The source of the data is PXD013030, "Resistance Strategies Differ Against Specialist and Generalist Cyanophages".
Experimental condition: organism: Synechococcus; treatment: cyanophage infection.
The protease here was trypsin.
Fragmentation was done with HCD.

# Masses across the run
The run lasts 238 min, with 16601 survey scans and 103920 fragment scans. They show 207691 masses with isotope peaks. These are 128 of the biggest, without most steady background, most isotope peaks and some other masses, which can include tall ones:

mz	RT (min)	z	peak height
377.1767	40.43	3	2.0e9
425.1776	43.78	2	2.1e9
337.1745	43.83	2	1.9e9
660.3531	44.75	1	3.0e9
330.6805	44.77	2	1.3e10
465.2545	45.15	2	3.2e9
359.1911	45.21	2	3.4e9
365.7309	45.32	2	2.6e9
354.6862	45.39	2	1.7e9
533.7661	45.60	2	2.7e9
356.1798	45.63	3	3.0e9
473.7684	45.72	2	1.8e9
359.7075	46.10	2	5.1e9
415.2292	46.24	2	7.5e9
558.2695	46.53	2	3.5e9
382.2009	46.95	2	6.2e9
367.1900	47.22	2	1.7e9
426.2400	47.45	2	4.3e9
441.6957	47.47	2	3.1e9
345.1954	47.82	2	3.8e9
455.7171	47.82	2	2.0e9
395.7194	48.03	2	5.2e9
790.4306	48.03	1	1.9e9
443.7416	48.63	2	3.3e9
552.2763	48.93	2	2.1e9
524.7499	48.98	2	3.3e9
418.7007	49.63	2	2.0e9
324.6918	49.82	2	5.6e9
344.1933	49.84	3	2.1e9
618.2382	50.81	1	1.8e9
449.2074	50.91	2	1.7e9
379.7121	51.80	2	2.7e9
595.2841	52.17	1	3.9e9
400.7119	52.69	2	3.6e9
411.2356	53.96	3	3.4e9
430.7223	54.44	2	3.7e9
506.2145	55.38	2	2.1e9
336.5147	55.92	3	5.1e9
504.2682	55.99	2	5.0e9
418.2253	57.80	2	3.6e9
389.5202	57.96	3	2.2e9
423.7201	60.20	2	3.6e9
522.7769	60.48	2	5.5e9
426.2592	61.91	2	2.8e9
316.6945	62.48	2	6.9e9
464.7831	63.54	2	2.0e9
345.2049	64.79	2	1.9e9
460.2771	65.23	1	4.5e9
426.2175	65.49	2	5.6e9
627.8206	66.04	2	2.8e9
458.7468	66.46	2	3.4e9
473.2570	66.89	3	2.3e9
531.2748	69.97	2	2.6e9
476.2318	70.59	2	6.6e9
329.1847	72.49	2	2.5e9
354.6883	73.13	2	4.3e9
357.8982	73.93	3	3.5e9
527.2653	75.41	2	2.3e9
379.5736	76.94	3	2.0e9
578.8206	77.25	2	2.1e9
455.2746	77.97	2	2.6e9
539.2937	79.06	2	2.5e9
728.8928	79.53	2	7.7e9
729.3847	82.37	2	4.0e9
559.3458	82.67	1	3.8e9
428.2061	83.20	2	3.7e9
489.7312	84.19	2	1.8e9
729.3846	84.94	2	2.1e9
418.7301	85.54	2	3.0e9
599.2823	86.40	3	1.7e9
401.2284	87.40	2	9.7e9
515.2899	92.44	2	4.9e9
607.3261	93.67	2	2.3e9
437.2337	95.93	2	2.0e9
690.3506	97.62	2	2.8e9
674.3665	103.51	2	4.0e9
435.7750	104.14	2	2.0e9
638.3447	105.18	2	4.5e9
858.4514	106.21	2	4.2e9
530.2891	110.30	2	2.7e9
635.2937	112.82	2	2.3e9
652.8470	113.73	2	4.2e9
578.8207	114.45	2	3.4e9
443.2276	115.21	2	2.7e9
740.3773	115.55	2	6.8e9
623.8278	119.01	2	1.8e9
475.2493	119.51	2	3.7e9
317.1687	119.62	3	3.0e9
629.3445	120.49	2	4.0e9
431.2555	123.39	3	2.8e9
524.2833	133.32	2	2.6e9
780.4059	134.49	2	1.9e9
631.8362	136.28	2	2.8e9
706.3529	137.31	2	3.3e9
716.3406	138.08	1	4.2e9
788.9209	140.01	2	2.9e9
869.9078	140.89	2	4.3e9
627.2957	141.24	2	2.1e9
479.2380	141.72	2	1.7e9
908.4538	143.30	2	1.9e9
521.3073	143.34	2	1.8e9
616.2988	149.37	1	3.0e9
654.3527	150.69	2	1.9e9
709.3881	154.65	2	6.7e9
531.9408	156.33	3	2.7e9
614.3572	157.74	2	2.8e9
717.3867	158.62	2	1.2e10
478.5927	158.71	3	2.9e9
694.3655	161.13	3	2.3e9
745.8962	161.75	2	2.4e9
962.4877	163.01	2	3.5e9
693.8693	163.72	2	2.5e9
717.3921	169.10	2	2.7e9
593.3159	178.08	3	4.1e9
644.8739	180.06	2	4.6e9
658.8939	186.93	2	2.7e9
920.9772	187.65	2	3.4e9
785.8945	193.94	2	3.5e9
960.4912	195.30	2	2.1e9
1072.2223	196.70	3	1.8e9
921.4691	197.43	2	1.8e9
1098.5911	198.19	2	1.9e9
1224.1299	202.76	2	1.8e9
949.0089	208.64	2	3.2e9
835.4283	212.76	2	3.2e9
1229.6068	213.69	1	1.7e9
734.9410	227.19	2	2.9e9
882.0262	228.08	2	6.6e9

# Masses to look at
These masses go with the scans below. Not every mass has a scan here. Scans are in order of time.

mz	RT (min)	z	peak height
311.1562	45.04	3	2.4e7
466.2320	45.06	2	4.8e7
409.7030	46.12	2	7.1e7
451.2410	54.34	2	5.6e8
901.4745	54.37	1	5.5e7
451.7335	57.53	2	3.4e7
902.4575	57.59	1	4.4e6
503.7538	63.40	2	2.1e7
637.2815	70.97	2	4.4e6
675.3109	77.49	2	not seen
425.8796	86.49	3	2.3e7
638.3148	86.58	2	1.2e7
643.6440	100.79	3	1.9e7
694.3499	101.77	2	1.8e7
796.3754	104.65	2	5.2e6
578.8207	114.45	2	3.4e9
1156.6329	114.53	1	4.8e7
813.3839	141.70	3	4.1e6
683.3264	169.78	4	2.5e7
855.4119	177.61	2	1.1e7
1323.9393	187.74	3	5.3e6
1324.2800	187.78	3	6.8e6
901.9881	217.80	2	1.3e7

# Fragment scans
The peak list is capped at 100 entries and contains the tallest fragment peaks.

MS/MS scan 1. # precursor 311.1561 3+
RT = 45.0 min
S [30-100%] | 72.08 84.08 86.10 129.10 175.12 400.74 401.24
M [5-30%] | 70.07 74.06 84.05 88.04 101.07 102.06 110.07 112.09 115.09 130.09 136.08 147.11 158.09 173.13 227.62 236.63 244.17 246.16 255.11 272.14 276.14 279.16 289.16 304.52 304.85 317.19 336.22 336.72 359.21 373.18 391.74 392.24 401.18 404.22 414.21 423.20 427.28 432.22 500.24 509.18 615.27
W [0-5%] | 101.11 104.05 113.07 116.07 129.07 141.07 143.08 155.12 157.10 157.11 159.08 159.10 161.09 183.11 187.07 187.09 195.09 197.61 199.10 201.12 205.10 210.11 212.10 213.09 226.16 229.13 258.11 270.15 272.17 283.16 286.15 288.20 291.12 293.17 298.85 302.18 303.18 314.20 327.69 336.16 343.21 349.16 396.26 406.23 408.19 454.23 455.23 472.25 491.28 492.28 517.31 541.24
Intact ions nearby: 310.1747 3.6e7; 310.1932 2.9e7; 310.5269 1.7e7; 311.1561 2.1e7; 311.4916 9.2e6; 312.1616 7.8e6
Best candidate: DREVDAAR 0.90
Annotation: 175.12 -> y1 +R | 246.16 -> y2 +A | 317.19 -> y3 +A | 159.10 -> y3^2 | 432.22 -> y4 +D | 272.14 -> b2 +DR | 401.18 -> b3 +E | 500.24 -> b4 +V | 615.27 -> b5 +D | 157.11 -> y1-18 | 158.09 -> y1-17 | 229.13 -> y2-17 | 414.21 -> y4-18 | 255.11 -> b2-17 | 88.04 -> a1 | 373.18 -> a3 | 472.25 -> a4 | 258.11 -> internal DAA | 72.08 -> imm(V) | 84.05 -> imm(E-18) | 102.06 -> imm(E) | 112.09 -> imm(R-17)

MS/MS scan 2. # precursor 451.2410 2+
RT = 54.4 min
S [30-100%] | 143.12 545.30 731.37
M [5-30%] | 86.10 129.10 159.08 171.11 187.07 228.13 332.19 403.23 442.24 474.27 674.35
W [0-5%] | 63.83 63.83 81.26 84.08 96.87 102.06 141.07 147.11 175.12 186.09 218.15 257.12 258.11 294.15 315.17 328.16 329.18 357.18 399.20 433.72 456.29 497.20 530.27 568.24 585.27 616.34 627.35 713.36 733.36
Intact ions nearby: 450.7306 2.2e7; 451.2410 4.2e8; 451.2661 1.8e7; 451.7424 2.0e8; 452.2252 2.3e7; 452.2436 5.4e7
Best candidate: GLGEAAANAK 0.99
Annotation: 147.11 -> y1 +K | 218.15 -> y2 +A | 332.19 -> y3 +N | 403.23 -> y4 +A | 474.27 -> y5 +A | 545.30 -> y6 +A | 674.35 -> y7 +E | 731.37 -> y8 +G | 171.11 -> b2 +GL | 228.13 -> b3 +G | 357.18 -> b4 +E | 129.10 -> y1-18 | 315.17 -> y3-17 | 713.36 -> y8-18 | 143.12 -> a2 | 329.18 -> a4 | 442.24 -> p-18^2 | 159.08 -> internal GE-28 | 186.09 -> internal AN | 187.07 -> internal GE | 257.12 -> internal AAN | 258.11 -> internal GEA | 328.16 -> internal AAAN | 84.08 -> imm(K-17) | 86.10 -> imm(L/I) | 102.06 -> imm(E)

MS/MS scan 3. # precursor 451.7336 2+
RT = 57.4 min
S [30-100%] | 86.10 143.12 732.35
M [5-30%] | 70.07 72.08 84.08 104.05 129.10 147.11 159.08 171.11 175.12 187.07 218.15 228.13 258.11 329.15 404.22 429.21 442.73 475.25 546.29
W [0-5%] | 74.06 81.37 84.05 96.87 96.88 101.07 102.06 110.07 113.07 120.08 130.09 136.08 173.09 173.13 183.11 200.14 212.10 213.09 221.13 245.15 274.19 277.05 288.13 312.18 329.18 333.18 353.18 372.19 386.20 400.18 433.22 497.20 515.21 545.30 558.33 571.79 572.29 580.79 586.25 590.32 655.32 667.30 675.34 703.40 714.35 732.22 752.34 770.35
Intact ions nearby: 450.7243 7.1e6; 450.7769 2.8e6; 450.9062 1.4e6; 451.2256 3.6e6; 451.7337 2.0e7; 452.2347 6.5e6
Against scan 2, the neutral mass is about 0.99 Da heavier. Shared peaks include scan 2's b2, b3, y1 and y2. Shifted by that mass: scan 2's y3 to 333.18, y4 to 404.22, y5 to 475.25, y6 to 546.29, y7 to 675.34.
Best candidate: GLGEAAAN[Deamidated]AK 0.99
Annotation: 147.11 -> y1 +K | 218.15 -> y2 +A | 333.18 -> y3 +N[Deamidated] | 404.22 -> y4 +A | 475.25 -> y5 +A | 546.29 -> y6 +A | 675.34 -> y7 +E | 732.35 -> y8 +G | 171.11 -> b2 +GL | 228.13 -> b3 +G | 129.10 -> y1-18 | 130.09 -> y1-17 | 714.35 -> y8-18 | 667.30 -> b8-18 | 143.12 -> a2 | 200.14 -> a3 | 442.73 -> p-18^2 | 159.08 -> internal GE-28 | 187.07 -> internal GE | 258.11 -> internal GEA | 329.15 -> internal GEAA | 84.05 -> imm(E-18) | 84.08 -> imm(K-17) | 86.10 -> imm(L/I) | 102.06 -> imm(E)

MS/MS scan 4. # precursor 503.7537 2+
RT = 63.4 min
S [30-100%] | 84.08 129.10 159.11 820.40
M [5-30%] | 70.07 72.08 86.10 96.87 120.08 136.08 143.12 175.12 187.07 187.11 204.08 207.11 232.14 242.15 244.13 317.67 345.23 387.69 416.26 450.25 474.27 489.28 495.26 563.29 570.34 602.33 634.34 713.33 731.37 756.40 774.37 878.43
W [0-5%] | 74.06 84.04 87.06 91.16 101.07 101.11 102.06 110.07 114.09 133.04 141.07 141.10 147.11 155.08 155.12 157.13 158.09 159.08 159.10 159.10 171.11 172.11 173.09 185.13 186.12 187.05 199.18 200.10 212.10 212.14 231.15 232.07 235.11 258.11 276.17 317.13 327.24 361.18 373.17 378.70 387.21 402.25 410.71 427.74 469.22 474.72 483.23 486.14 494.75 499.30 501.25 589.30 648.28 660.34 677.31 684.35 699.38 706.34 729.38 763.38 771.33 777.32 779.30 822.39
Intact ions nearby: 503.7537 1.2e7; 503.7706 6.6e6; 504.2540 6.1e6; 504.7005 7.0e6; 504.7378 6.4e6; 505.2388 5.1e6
Best candidate: SVGEAM[Oxidation]AIGR 0.99
Annotation: 175.12 -> y1 +R | 232.14 -> y2 +G | 345.23 -> y3 +I | 416.26 -> y4 +A | 563.29 -> y5 +M[Oxidation] | 634.34 -> y6 +A | 317.67 -> y6^2 | 763.38 -> y7 +E | 820.40 -> y8 +G | 410.71 -> y8^2 | 187.11 -> b2 +SV | 244.13 -> b3 +G | 373.17 -> b4 +E | 158.09 -> y1-17 | 499.30 -> y5-64 | 570.34 -> y6-64 | 699.38 -> y7-64 | 756.40 -> y8-64 | 378.70 -> y8-64^2 | 159.11 -> a2 | 143.12 -> internal IG-28 | 157.13 -> internal AI-28 | 159.08 -> internal GE-28 | 171.11 -> internal IG | 185.13 -> internal AI | 187.07 -> internal GE | 242.15 -> internal AIG | 258.11 -> internal GEA | 72.08 -> imm(V) | 84.04 -> imm(E-18) | 86.10 -> imm(L/I) | 102.06 -> imm(E)

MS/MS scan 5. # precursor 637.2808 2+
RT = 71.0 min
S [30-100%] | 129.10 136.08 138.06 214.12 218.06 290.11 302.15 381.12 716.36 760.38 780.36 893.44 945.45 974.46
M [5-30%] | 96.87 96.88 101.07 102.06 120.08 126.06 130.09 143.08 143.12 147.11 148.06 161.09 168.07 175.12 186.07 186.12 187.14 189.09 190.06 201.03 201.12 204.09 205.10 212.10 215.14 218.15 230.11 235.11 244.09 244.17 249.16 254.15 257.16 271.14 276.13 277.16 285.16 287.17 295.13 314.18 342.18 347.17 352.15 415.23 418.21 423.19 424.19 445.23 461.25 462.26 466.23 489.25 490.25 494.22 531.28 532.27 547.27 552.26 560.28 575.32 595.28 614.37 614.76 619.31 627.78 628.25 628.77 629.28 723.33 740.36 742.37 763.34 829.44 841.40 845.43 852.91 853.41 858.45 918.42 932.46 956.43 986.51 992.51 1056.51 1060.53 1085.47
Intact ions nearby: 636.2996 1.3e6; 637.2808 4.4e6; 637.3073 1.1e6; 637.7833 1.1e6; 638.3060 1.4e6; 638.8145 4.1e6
Best candidate: GC[Carbamidomethyl]YLGQETM[Oxidation]AK 0.99
Annotation: 147.11 -> y1 +K | 218.15 -> y2 +A | 466.23 -> y4 +TM[Oxidation] | 595.28 -> y5 +E | 723.33 -> y6 +Q | 780.36 -> y7 +G | 893.44 -> y8 +L | 1056.51 -> y9 +Y | 218.06 -> b2 +GC[Carbamidomethyl] | 381.12 -> b3 +Y | 129.10 -> y1-18 | 130.09 -> y1-17 | 201.12 -> y2-17 | 531.28 -> y5-64 | 716.36 -> y7-64 | 829.44 -> y8-64 | 992.51 -> y9-64 | 190.06 -> a2 | 628.77 -> p-17^2 | 101.07 -> imm(Q) | 102.06 -> imm(E) | 136.08 -> imm(Y)

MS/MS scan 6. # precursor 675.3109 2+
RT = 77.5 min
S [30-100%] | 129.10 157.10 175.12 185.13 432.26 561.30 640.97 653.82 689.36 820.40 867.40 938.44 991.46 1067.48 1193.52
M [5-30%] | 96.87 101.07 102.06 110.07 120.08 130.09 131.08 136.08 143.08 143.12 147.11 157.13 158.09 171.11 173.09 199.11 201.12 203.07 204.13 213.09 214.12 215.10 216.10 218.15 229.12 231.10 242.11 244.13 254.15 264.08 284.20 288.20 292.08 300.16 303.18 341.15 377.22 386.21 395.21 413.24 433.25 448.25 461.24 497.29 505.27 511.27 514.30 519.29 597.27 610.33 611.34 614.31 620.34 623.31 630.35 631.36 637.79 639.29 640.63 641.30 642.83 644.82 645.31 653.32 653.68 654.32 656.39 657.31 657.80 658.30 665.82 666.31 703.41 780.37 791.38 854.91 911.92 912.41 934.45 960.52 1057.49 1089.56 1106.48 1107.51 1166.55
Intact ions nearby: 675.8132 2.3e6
Best candidate: GVSDGNMQEGSLR 0.99
Annotation: 175.12 -> y1 +R | 288.20 -> y2 +L | 432.26 -> y4 +GS | 561.30 -> y5 +E | 689.36 -> y6 +Q | 820.40 -> y7 +M | 934.45 -> y8 +N | 991.46 -> y9 +G | 1106.48 -> y10 +D | 1193.52 -> y11 +S | 597.27 -> y11^2 | 157.10 -> b2 +GV | 244.13 -> b3 +S | 158.09 -> y1-17 | 637.79 -> y12-18^2 | 341.15 -> b4-18 | 129.10 -> a2 | 101.07 -> imm(Q) | 102.06 -> imm(E)

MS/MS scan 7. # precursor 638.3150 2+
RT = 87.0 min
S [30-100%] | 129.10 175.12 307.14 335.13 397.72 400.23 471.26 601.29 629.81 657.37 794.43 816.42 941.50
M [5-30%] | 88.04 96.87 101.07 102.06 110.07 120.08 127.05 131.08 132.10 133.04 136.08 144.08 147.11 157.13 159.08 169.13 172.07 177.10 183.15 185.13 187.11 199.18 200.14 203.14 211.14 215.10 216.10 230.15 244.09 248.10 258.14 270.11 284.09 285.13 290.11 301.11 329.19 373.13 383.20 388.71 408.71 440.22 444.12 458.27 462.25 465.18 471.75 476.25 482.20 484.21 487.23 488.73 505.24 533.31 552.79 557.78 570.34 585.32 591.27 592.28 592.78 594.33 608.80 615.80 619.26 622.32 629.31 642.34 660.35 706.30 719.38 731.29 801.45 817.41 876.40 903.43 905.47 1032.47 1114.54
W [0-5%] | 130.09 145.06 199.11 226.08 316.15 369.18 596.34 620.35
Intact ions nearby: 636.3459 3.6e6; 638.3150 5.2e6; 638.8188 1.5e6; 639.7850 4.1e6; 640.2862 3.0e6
Best candidate: [Carbamidomethyl]-NYFHSVAPQR 0.90
Annotation: 175.12 -> y1 +R | 400.23 -> y3 +PQ | 471.26 -> y4 +A | 570.34 -> y5 +V | 657.37 -> y6 +S | 329.19 -> y6^2 | 794.43 -> y7 +H | 397.72 -> y7^2 | 941.50 -> y8 +F | 552.79 -> y9^2 +Y | 172.07 -> b1 +[Carbamidomethyl]-N | 335.13 -> b2 +Y | 482.20 -> b3 +F | 619.26 -> b4 +H | 706.30 -> b5 +S | 876.40 -> b7 +VA | 487.23 -> b8^2 +P | 383.20 -> y3-17 | 388.71 -> y7-18^2 | 462.25 -> y8-18^2 | 465.18 -> b3-17 | 144.08 -> a1 | 307.14 -> a2 | 591.27 -> a4 | 629.31 -> p-18^2 | 629.81 -> p-17^2 | 187.11 -> internal SV | 258.14 -> internal SVA | 285.13 -> internal FH | 101.07 -> imm(Q) | 110.07 -> imm(H) | 120.08 -> imm(F) | 136.08 -> imm(Y)

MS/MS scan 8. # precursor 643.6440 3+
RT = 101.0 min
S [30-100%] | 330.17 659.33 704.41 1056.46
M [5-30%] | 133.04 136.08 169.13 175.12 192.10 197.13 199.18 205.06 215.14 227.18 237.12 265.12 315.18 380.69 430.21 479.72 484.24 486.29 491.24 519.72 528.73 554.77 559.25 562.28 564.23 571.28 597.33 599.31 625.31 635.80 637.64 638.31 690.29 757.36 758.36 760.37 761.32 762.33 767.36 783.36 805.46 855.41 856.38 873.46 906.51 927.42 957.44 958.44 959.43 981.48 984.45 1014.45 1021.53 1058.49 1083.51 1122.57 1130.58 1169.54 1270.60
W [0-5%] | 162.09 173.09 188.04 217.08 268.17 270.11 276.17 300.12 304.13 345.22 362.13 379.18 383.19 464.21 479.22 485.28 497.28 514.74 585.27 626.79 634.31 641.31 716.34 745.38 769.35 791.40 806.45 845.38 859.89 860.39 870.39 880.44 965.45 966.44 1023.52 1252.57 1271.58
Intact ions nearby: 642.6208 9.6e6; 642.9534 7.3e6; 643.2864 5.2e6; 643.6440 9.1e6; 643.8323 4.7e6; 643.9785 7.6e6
Best candidate: LGERDPDSGELTPAGMQR 0.99
Annotation: 175.12 -> y1 +R | 491.24 -> y4 +GMQ | 562.28 -> y5 +A | 659.33 -> y6 +P | 330.17 -> y6^2 | 760.37 -> y7 +T | 380.69 -> y7^2 | 873.46 -> y8 +L | 571.28 -> b5 | 783.36 -> b7 +PD | 870.39 -> b8 +S | 927.42 -> b9 +G | 464.21 -> b9^2 | 1056.46 -> b10 +E | 528.73 -> b10^2 | 1169.54 -> b11 +L | 585.27 -> b11^2 | 1270.60 -> b12 +T | 635.80 -> b12^2 | 519.72 -> b10-18^2 | 1252.57 -> b12-18 | 626.79 -> b12-18^2 | 637.64 -> p-18^3 | 300.12 -> internal PDS
Further peaks fit a co-eluting peptide: YTDTTPYVVAR (2+, m/z 643.33): 265.12 -> b2 | 345.22 -> y3 | 704.41 -> y6 | 805.46 -> y7 | 906.51 -> y8 | 1021.53 -> y9 | 1122.57 -> y10

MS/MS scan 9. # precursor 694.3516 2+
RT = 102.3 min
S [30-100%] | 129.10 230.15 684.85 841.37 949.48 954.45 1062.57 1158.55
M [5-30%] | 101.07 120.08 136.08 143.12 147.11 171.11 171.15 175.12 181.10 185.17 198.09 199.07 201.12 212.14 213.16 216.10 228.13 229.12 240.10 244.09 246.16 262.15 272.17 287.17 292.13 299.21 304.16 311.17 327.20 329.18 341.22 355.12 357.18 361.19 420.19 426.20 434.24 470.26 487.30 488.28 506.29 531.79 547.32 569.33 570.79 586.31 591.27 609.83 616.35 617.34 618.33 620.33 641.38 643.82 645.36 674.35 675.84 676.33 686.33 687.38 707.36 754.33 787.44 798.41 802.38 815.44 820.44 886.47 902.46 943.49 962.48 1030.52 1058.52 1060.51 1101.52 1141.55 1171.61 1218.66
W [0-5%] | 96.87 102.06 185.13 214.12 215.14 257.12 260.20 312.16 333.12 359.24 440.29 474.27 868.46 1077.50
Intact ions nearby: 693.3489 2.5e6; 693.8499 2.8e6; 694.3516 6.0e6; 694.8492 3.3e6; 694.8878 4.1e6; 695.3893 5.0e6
Best candidate: TKGFISYAEESR 0.90
Annotation: 175.12 -> y1 +R | 262.15 -> y2 +S | 591.27 -> y5 +AEE | 754.33 -> y6 +Y | 841.37 -> y7 +S | 954.45 -> y8 +I | 1101.52 -> y9 +F | 1158.55 -> y10 +G | 643.82 -> y11^2 +K | 230.15 -> b2 +TK | 287.17 -> b3 +G | 434.24 -> b4 +F | 547.32 -> b5 +I | 868.46 -> b8 +SYA | 212.14 -> b2-18 | 616.35 -> b6-18 | 102.06 -> imm(E) | 120.08 -> imm(F) | 136.08 -> imm(Y)
Further peaks fit a co-eluting peptide: VAGVLEISNPHPR (2+, m/z 694.89): 171.11 -> b2 | 228.13 -> b3 | 272.17 -> y2 | 327.20 -> b4 | 440.29 -> b5 | 506.29 -> y4 | 707.36 -> y6 | 820.44 -> y7 | 949.48 -> y8 | 1062.57 -> y9 | 1218.66 -> y11

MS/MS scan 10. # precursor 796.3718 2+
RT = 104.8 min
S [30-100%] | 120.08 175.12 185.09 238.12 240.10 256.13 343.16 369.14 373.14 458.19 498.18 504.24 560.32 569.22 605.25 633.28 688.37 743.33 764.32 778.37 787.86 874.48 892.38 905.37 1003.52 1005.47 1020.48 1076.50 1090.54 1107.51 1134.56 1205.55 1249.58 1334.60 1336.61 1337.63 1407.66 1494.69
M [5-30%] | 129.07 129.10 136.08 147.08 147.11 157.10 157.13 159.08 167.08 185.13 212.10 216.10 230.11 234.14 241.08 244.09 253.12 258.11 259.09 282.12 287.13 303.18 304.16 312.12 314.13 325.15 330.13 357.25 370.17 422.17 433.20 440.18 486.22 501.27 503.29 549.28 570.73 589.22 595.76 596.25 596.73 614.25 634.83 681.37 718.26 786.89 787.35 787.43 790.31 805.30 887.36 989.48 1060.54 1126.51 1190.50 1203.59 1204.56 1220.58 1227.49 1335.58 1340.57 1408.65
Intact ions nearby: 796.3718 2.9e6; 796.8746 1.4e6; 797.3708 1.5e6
Best candidate: PSASDMESVQGSIQR 0.99
Annotation: 175.12 -> y1 +R | 303.18 -> y2 +Q | 503.29 -> y4 +SI | 560.32 -> y5 +G | 688.37 -> y6 +Q | 787.43 -> y7 +V | 874.48 -> y8 +S | 1003.52 -> y9 +E | 1134.56 -> y10 +M | 1249.58 -> y11 +D | 1336.61 -> y12 +S | 1407.66 -> y13 +A | 1494.69 -> y14 +S | 185.09 -> b2 +PS | 256.13 -> b3 +A | 343.16 -> b4 +S | 458.19 -> b5 +D | 589.22 -> b6 +M | 718.26 -> b7 +E | 805.30 -> b8 +S | 167.08 -> b2-18 | 238.12 -> b3-18 | 325.15 -> b4-18 | 440.18 -> b5-18 | 157.10 -> a2 | 787.86 -> p-17^2

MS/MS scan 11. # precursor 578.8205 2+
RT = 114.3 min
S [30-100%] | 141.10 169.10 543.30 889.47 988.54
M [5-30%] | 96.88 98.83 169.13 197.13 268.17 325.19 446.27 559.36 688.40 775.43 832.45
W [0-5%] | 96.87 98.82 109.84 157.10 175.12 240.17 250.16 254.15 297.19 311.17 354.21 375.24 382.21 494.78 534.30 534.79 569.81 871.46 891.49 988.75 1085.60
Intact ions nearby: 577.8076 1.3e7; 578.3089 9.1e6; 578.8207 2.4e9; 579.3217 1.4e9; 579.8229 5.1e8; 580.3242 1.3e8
Best candidate: APVGGSELASLR 0.99
Annotation: 175.12 -> y1 +R | 375.24 -> y3 +SL | 446.27 -> y4 +A | 559.36 -> y5 +L | 688.40 -> y6 +E | 775.43 -> y7 +S | 832.45 -> y8 +G | 889.47 -> y9 +G | 988.54 -> y10 +V | 494.78 -> y10^2 | 1085.60 -> y11 +P | 543.30 -> y11^2 | 169.10 -> b2 +AP | 268.17 -> b3 +V | 325.19 -> b4 +G | 382.21 -> b5 +G | 871.46 -> y9-18 | 534.30 -> y11-18^2 | 534.79 -> y11-17^2 | 250.16 -> b3-18 | 141.10 -> a2 | 240.17 -> a3 | 297.19 -> a4 | 354.21 -> a5 | 569.81 -> p-18^2 | 157.10 -> internal VG | 169.13 -> internal PV-28 | 197.13 -> internal PV | 254.15 -> internal PVG | 311.17 -> internal PVGG

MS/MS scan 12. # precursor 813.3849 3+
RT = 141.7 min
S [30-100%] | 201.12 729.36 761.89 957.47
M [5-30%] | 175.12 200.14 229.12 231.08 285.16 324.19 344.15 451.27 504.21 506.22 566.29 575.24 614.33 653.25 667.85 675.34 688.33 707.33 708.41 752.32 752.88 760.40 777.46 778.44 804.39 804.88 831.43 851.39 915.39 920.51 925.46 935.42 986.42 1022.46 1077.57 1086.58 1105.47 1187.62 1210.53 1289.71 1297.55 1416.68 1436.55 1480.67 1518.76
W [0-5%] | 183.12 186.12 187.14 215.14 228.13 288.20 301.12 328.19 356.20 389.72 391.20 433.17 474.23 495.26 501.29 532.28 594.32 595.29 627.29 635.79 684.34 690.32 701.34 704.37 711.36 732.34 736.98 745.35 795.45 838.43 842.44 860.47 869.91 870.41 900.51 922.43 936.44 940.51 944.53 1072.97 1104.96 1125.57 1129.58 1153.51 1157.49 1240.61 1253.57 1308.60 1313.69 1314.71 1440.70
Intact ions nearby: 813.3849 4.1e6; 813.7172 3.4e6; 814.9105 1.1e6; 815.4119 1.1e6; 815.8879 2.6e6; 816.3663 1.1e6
Best candidate: not identified

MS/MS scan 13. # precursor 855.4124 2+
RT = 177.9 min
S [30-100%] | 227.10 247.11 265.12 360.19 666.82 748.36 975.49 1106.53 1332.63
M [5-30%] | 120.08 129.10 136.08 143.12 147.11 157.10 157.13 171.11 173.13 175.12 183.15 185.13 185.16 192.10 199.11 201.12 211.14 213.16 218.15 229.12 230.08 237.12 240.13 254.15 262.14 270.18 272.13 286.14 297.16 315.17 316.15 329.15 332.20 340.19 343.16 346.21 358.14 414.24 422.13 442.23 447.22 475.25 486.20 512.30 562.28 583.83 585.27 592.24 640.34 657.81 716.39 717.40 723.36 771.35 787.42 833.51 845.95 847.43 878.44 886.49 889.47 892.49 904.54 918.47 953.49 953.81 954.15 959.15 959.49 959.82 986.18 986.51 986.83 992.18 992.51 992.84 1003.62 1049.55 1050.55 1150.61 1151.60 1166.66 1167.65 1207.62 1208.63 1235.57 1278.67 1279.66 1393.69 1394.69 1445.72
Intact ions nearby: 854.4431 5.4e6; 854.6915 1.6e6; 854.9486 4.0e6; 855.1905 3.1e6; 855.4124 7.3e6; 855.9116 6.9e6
Best candidate: YTLPEMGAVWSEQAK 0.99
Annotation: 147.11 -> y1 +K | 218.15 -> y2 +A | 346.21 -> y3 +Q | 562.28 -> y5 +SE | 748.36 -> y6 +W | 847.43 -> y7 +V | 918.47 -> y8 +A | 975.49 -> y9 +G | 1106.53 -> y10 +M | 1332.63 -> y12 +PE | 666.82 -> y12^2 | 1445.72 -> y13 +L | 723.36 -> y13^2 | 265.12 -> b2 +YT | 475.25 -> b4 +LP | 1235.57 -> b11 | 129.10 -> y1-18 | 201.12 -> y2-17 | 657.81 -> y12-18^2 | 247.11 -> b2-18 | 360.19 -> b3-18 | 237.12 -> a2 | 143.12 -> internal AV-28 | 171.11 -> internal AV | 183.15 -> internal LP-28 | 199.11 -> internal PE-28 | 211.14 -> internal LP | 227.10 -> internal PE | 329.15 -> internal EQA | 340.19 -> internal LPE | 358.14 -> internal PEM | 486.20 -> internal PEMGA | 585.27 -> internal PEMGAV | 136.08 -> imm(Y)

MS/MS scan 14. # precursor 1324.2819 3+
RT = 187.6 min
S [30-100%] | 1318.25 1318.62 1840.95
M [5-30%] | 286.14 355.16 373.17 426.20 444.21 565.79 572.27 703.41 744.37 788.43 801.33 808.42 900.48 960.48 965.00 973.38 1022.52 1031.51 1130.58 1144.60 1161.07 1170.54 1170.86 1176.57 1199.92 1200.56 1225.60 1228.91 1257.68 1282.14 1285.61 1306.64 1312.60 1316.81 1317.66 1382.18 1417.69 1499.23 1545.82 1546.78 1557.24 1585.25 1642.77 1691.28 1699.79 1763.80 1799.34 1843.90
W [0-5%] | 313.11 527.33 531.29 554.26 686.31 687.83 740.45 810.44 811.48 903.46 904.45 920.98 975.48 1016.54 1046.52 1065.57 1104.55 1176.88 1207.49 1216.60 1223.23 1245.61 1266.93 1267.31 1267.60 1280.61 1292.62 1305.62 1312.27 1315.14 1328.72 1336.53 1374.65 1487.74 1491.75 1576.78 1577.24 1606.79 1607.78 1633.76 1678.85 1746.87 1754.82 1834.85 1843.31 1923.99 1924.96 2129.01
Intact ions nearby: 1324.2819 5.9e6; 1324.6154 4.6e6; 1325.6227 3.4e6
Best candidate: DGLSAQNDGDYAEALENYDEALKLEDNPTDRGETLK via the M+1 peak 0.99
Annotation: 703.41 -> y6 | 1016.54 -> y9 +PTD | 1130.58 -> y10 +N | 565.79 -> y10^2 | 1245.61 -> y11 +D | 1374.65 -> y12 +E | 687.83 -> y12^2 | 1487.74 -> y13 +L | 744.37 -> y13^2 | 808.42 -> y14^2 +K | 900.48 -> y16^2 +AL | 965.00 -> y17^2 +E | 1022.52 -> y18^2 +D | 1161.07 -> y20^2 +NY | 1225.60 -> y21^2 +E | 1282.14 -> y22^2 +L | 1317.66 -> y23^2 +A | 1382.18 -> y24^2 +E | 1417.69 -> y25^2 +A | 1499.23 -> y26^2 +Y | 1585.25 -> y28^2 +GD | 1642.77 -> y29^2 +D | 1699.79 -> y30^2 +N | 1763.80 -> y31^2 +Q | 1799.34 -> y32^2 +A | 1228.91 -> y33^3 +S | 1285.61 -> y35^3 +GL | 286.14 -> b3 +DGL | 373.17 -> b4 +S | 444.21 -> b5 +A | 572.27 -> b6 +Q | 686.31 -> b7 +N | 801.33 -> b8 +D | 973.38 -> b10 +GD | 1207.49 -> b12 +YA | 1336.53 -> b13 +E | 1216.60 -> y21-18^2 | 1633.76 -> y29-18^2 | 1691.28 -> y30-17^2 | 1754.82 -> y31-18^2 | 355.16 -> b4-18 | 426.20 -> b5-18 | 554.26 -> b6-18

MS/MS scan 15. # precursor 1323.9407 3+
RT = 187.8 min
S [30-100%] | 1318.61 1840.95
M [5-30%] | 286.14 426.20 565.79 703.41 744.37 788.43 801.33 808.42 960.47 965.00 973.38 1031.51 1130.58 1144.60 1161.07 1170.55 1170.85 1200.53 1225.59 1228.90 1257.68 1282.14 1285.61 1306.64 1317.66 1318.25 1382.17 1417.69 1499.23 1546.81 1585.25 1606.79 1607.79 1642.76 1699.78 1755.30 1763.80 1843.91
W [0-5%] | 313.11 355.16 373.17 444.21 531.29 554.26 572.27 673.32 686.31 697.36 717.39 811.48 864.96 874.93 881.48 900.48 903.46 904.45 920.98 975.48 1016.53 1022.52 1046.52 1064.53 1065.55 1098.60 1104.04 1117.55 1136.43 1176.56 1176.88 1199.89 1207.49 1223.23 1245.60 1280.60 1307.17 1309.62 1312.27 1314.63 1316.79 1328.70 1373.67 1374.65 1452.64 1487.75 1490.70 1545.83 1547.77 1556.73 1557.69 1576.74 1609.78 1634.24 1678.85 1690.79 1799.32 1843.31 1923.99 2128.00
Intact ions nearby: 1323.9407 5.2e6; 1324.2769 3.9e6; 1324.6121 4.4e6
Best candidate: DGLSAQNDGDYAEALENYDEALKLEDNPTDRGETLK 0.99
Annotation: 703.41 -> y6 | 1016.53 -> y9 +PTD | 1130.58 -> y10 +N | 565.79 -> y10^2 | 1245.60 -> y11 +D | 1374.65 -> y12 +E | 1487.75 -> y13 +L | 744.37 -> y13^2 | 808.42 -> y14^2 +K | 864.96 -> y15^2 +L | 900.48 -> y16^2 +A | 965.00 -> y17^2 +E | 1022.52 -> y18^2 +D | 1104.04 -> y19^2 +Y | 1161.07 -> y20^2 +N | 1225.59 -> y21^2 +E | 1282.14 -> y22^2 +L | 1317.66 -> y23^2 +A | 1382.17 -> y24^2 +E | 1417.69 -> y25^2 +A | 1499.23 -> y26^2 +Y | 1556.73 -> y27^2 +D | 1585.25 -> y28^2 +G | 1642.76 -> y29^2 +D | 1699.78 -> y30^2 +N | 1763.80 -> y31^2 +Q | 1799.32 -> y32^2 +A | 1228.90 -> y33^3 +S | 1285.61 -> y35^3 +GL | 286.14 -> b3 +DGL | 373.17 -> b4 +S | 444.21 -> b5 +A | 572.27 -> b6 +Q | 686.31 -> b7 +N | 801.33 -> b8 +D | 973.38 -> b10 +GD | 1136.43 -> b11 +Y | 1207.49 -> b12 +A | 1373.67 -> y24-17^2 | 1490.70 -> y26-17^2 | 1576.74 -> y28-17^2 | 1634.24 -> y29-17^2 | 1690.79 -> y30-18^2 | 1755.30 -> y31-17^2 | 355.16 -> b4-18 | 426.20 -> b5-18 | 554.26 -> b6-18 | 1318.25 -> p-17^3

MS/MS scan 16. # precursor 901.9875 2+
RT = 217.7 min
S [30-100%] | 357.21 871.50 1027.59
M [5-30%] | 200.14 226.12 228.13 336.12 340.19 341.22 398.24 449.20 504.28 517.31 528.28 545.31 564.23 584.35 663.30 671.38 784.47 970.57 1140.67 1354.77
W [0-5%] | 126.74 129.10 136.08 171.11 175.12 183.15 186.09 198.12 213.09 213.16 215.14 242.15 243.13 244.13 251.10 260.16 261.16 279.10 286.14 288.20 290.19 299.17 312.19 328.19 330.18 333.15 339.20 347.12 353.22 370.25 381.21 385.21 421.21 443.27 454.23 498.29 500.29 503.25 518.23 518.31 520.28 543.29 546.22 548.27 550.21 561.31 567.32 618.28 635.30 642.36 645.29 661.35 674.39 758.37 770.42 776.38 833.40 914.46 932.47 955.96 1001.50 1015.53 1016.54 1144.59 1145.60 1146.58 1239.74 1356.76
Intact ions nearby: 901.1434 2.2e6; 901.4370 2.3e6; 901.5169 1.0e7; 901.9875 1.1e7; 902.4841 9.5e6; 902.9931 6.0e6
Best candidate: DYGLDVLGVSISPAQIR 0.99
Annotation: 175.12 -> y1 +R | 288.20 -> y2 +I | 584.35 -> y5 +PAQ | 671.38 -> y6 +S | 784.47 -> y7 +I | 871.50 -> y8 +S | 970.57 -> y9 +V | 1027.59 -> y10 +G | 1140.67 -> y11 +L | 1239.74 -> y12 +V | 1354.77 -> y13 +D | 279.10 -> b2 +DY | 336.12 -> b3 +G | 449.20 -> b4 +L | 564.23 -> b5 +D | 663.30 -> b6 +V | 776.38 -> b7 +L | 833.40 -> b8 +G | 932.47 -> b9 +V | 567.32 -> y5-17 | 546.22 -> b5-18 | 645.29 -> b6-18 | 758.37 -> b7-18 | 914.46 -> b9-18 | 1001.50 -> b10-18 | 251.10 -> a2 | 421.21 -> a4 | 635.30 -> a6 | 171.11 -> internal GL | 213.16 -> internal VL | 226.12 -> internal GVS-18 | 242.15 -> internal QI | 244.13 -> internal GVS | 286.14 -> internal GLD | 328.19 -> internal LDV | 357.21 -> internal LGVS | 385.21 -> internal GLDV | 136.08 -> imm(Y)

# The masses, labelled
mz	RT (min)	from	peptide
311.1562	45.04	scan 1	DREVDAAR
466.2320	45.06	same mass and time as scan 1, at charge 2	DREVDAAR
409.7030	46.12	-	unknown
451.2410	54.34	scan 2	GLGEAAANAK
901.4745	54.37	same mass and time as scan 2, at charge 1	GLGEAAANAK
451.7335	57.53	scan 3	GLGEAAAN[Deamidated]AK
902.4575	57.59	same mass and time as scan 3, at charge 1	GLGEAAAN[Deamidated]AK
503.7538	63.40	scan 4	SVGEAM[Oxidation]AIGR
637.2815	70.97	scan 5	GC[Carbamidomethyl]YLGQETM[Oxidation]AK
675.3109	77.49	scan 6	GVSDGNMQEGSLR
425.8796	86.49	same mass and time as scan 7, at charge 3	[Carbamidomethyl]-NYFHSVAPQR
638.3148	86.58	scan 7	[Carbamidomethyl]-NYFHSVAPQR
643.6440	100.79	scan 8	LGERDPDSGELTPAGMQR
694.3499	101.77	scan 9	TKGFISYAEESR
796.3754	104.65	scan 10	PSASDMESVQGSIQR
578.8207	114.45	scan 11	APVGGSELASLR
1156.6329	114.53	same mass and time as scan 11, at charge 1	APVGGSELASLR
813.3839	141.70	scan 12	unknown
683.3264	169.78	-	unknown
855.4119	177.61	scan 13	YTLPEMGAVWSEQAK
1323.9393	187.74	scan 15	DGLSAQNDGDYAEALENYDEALKLEDNPTDRGETLK
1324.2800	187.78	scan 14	DGLSAQNDGDYAEALENYDEALKLEDNPTDRGETLK via the M+1 peak
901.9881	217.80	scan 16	DYGLDVLGVSISPAQIR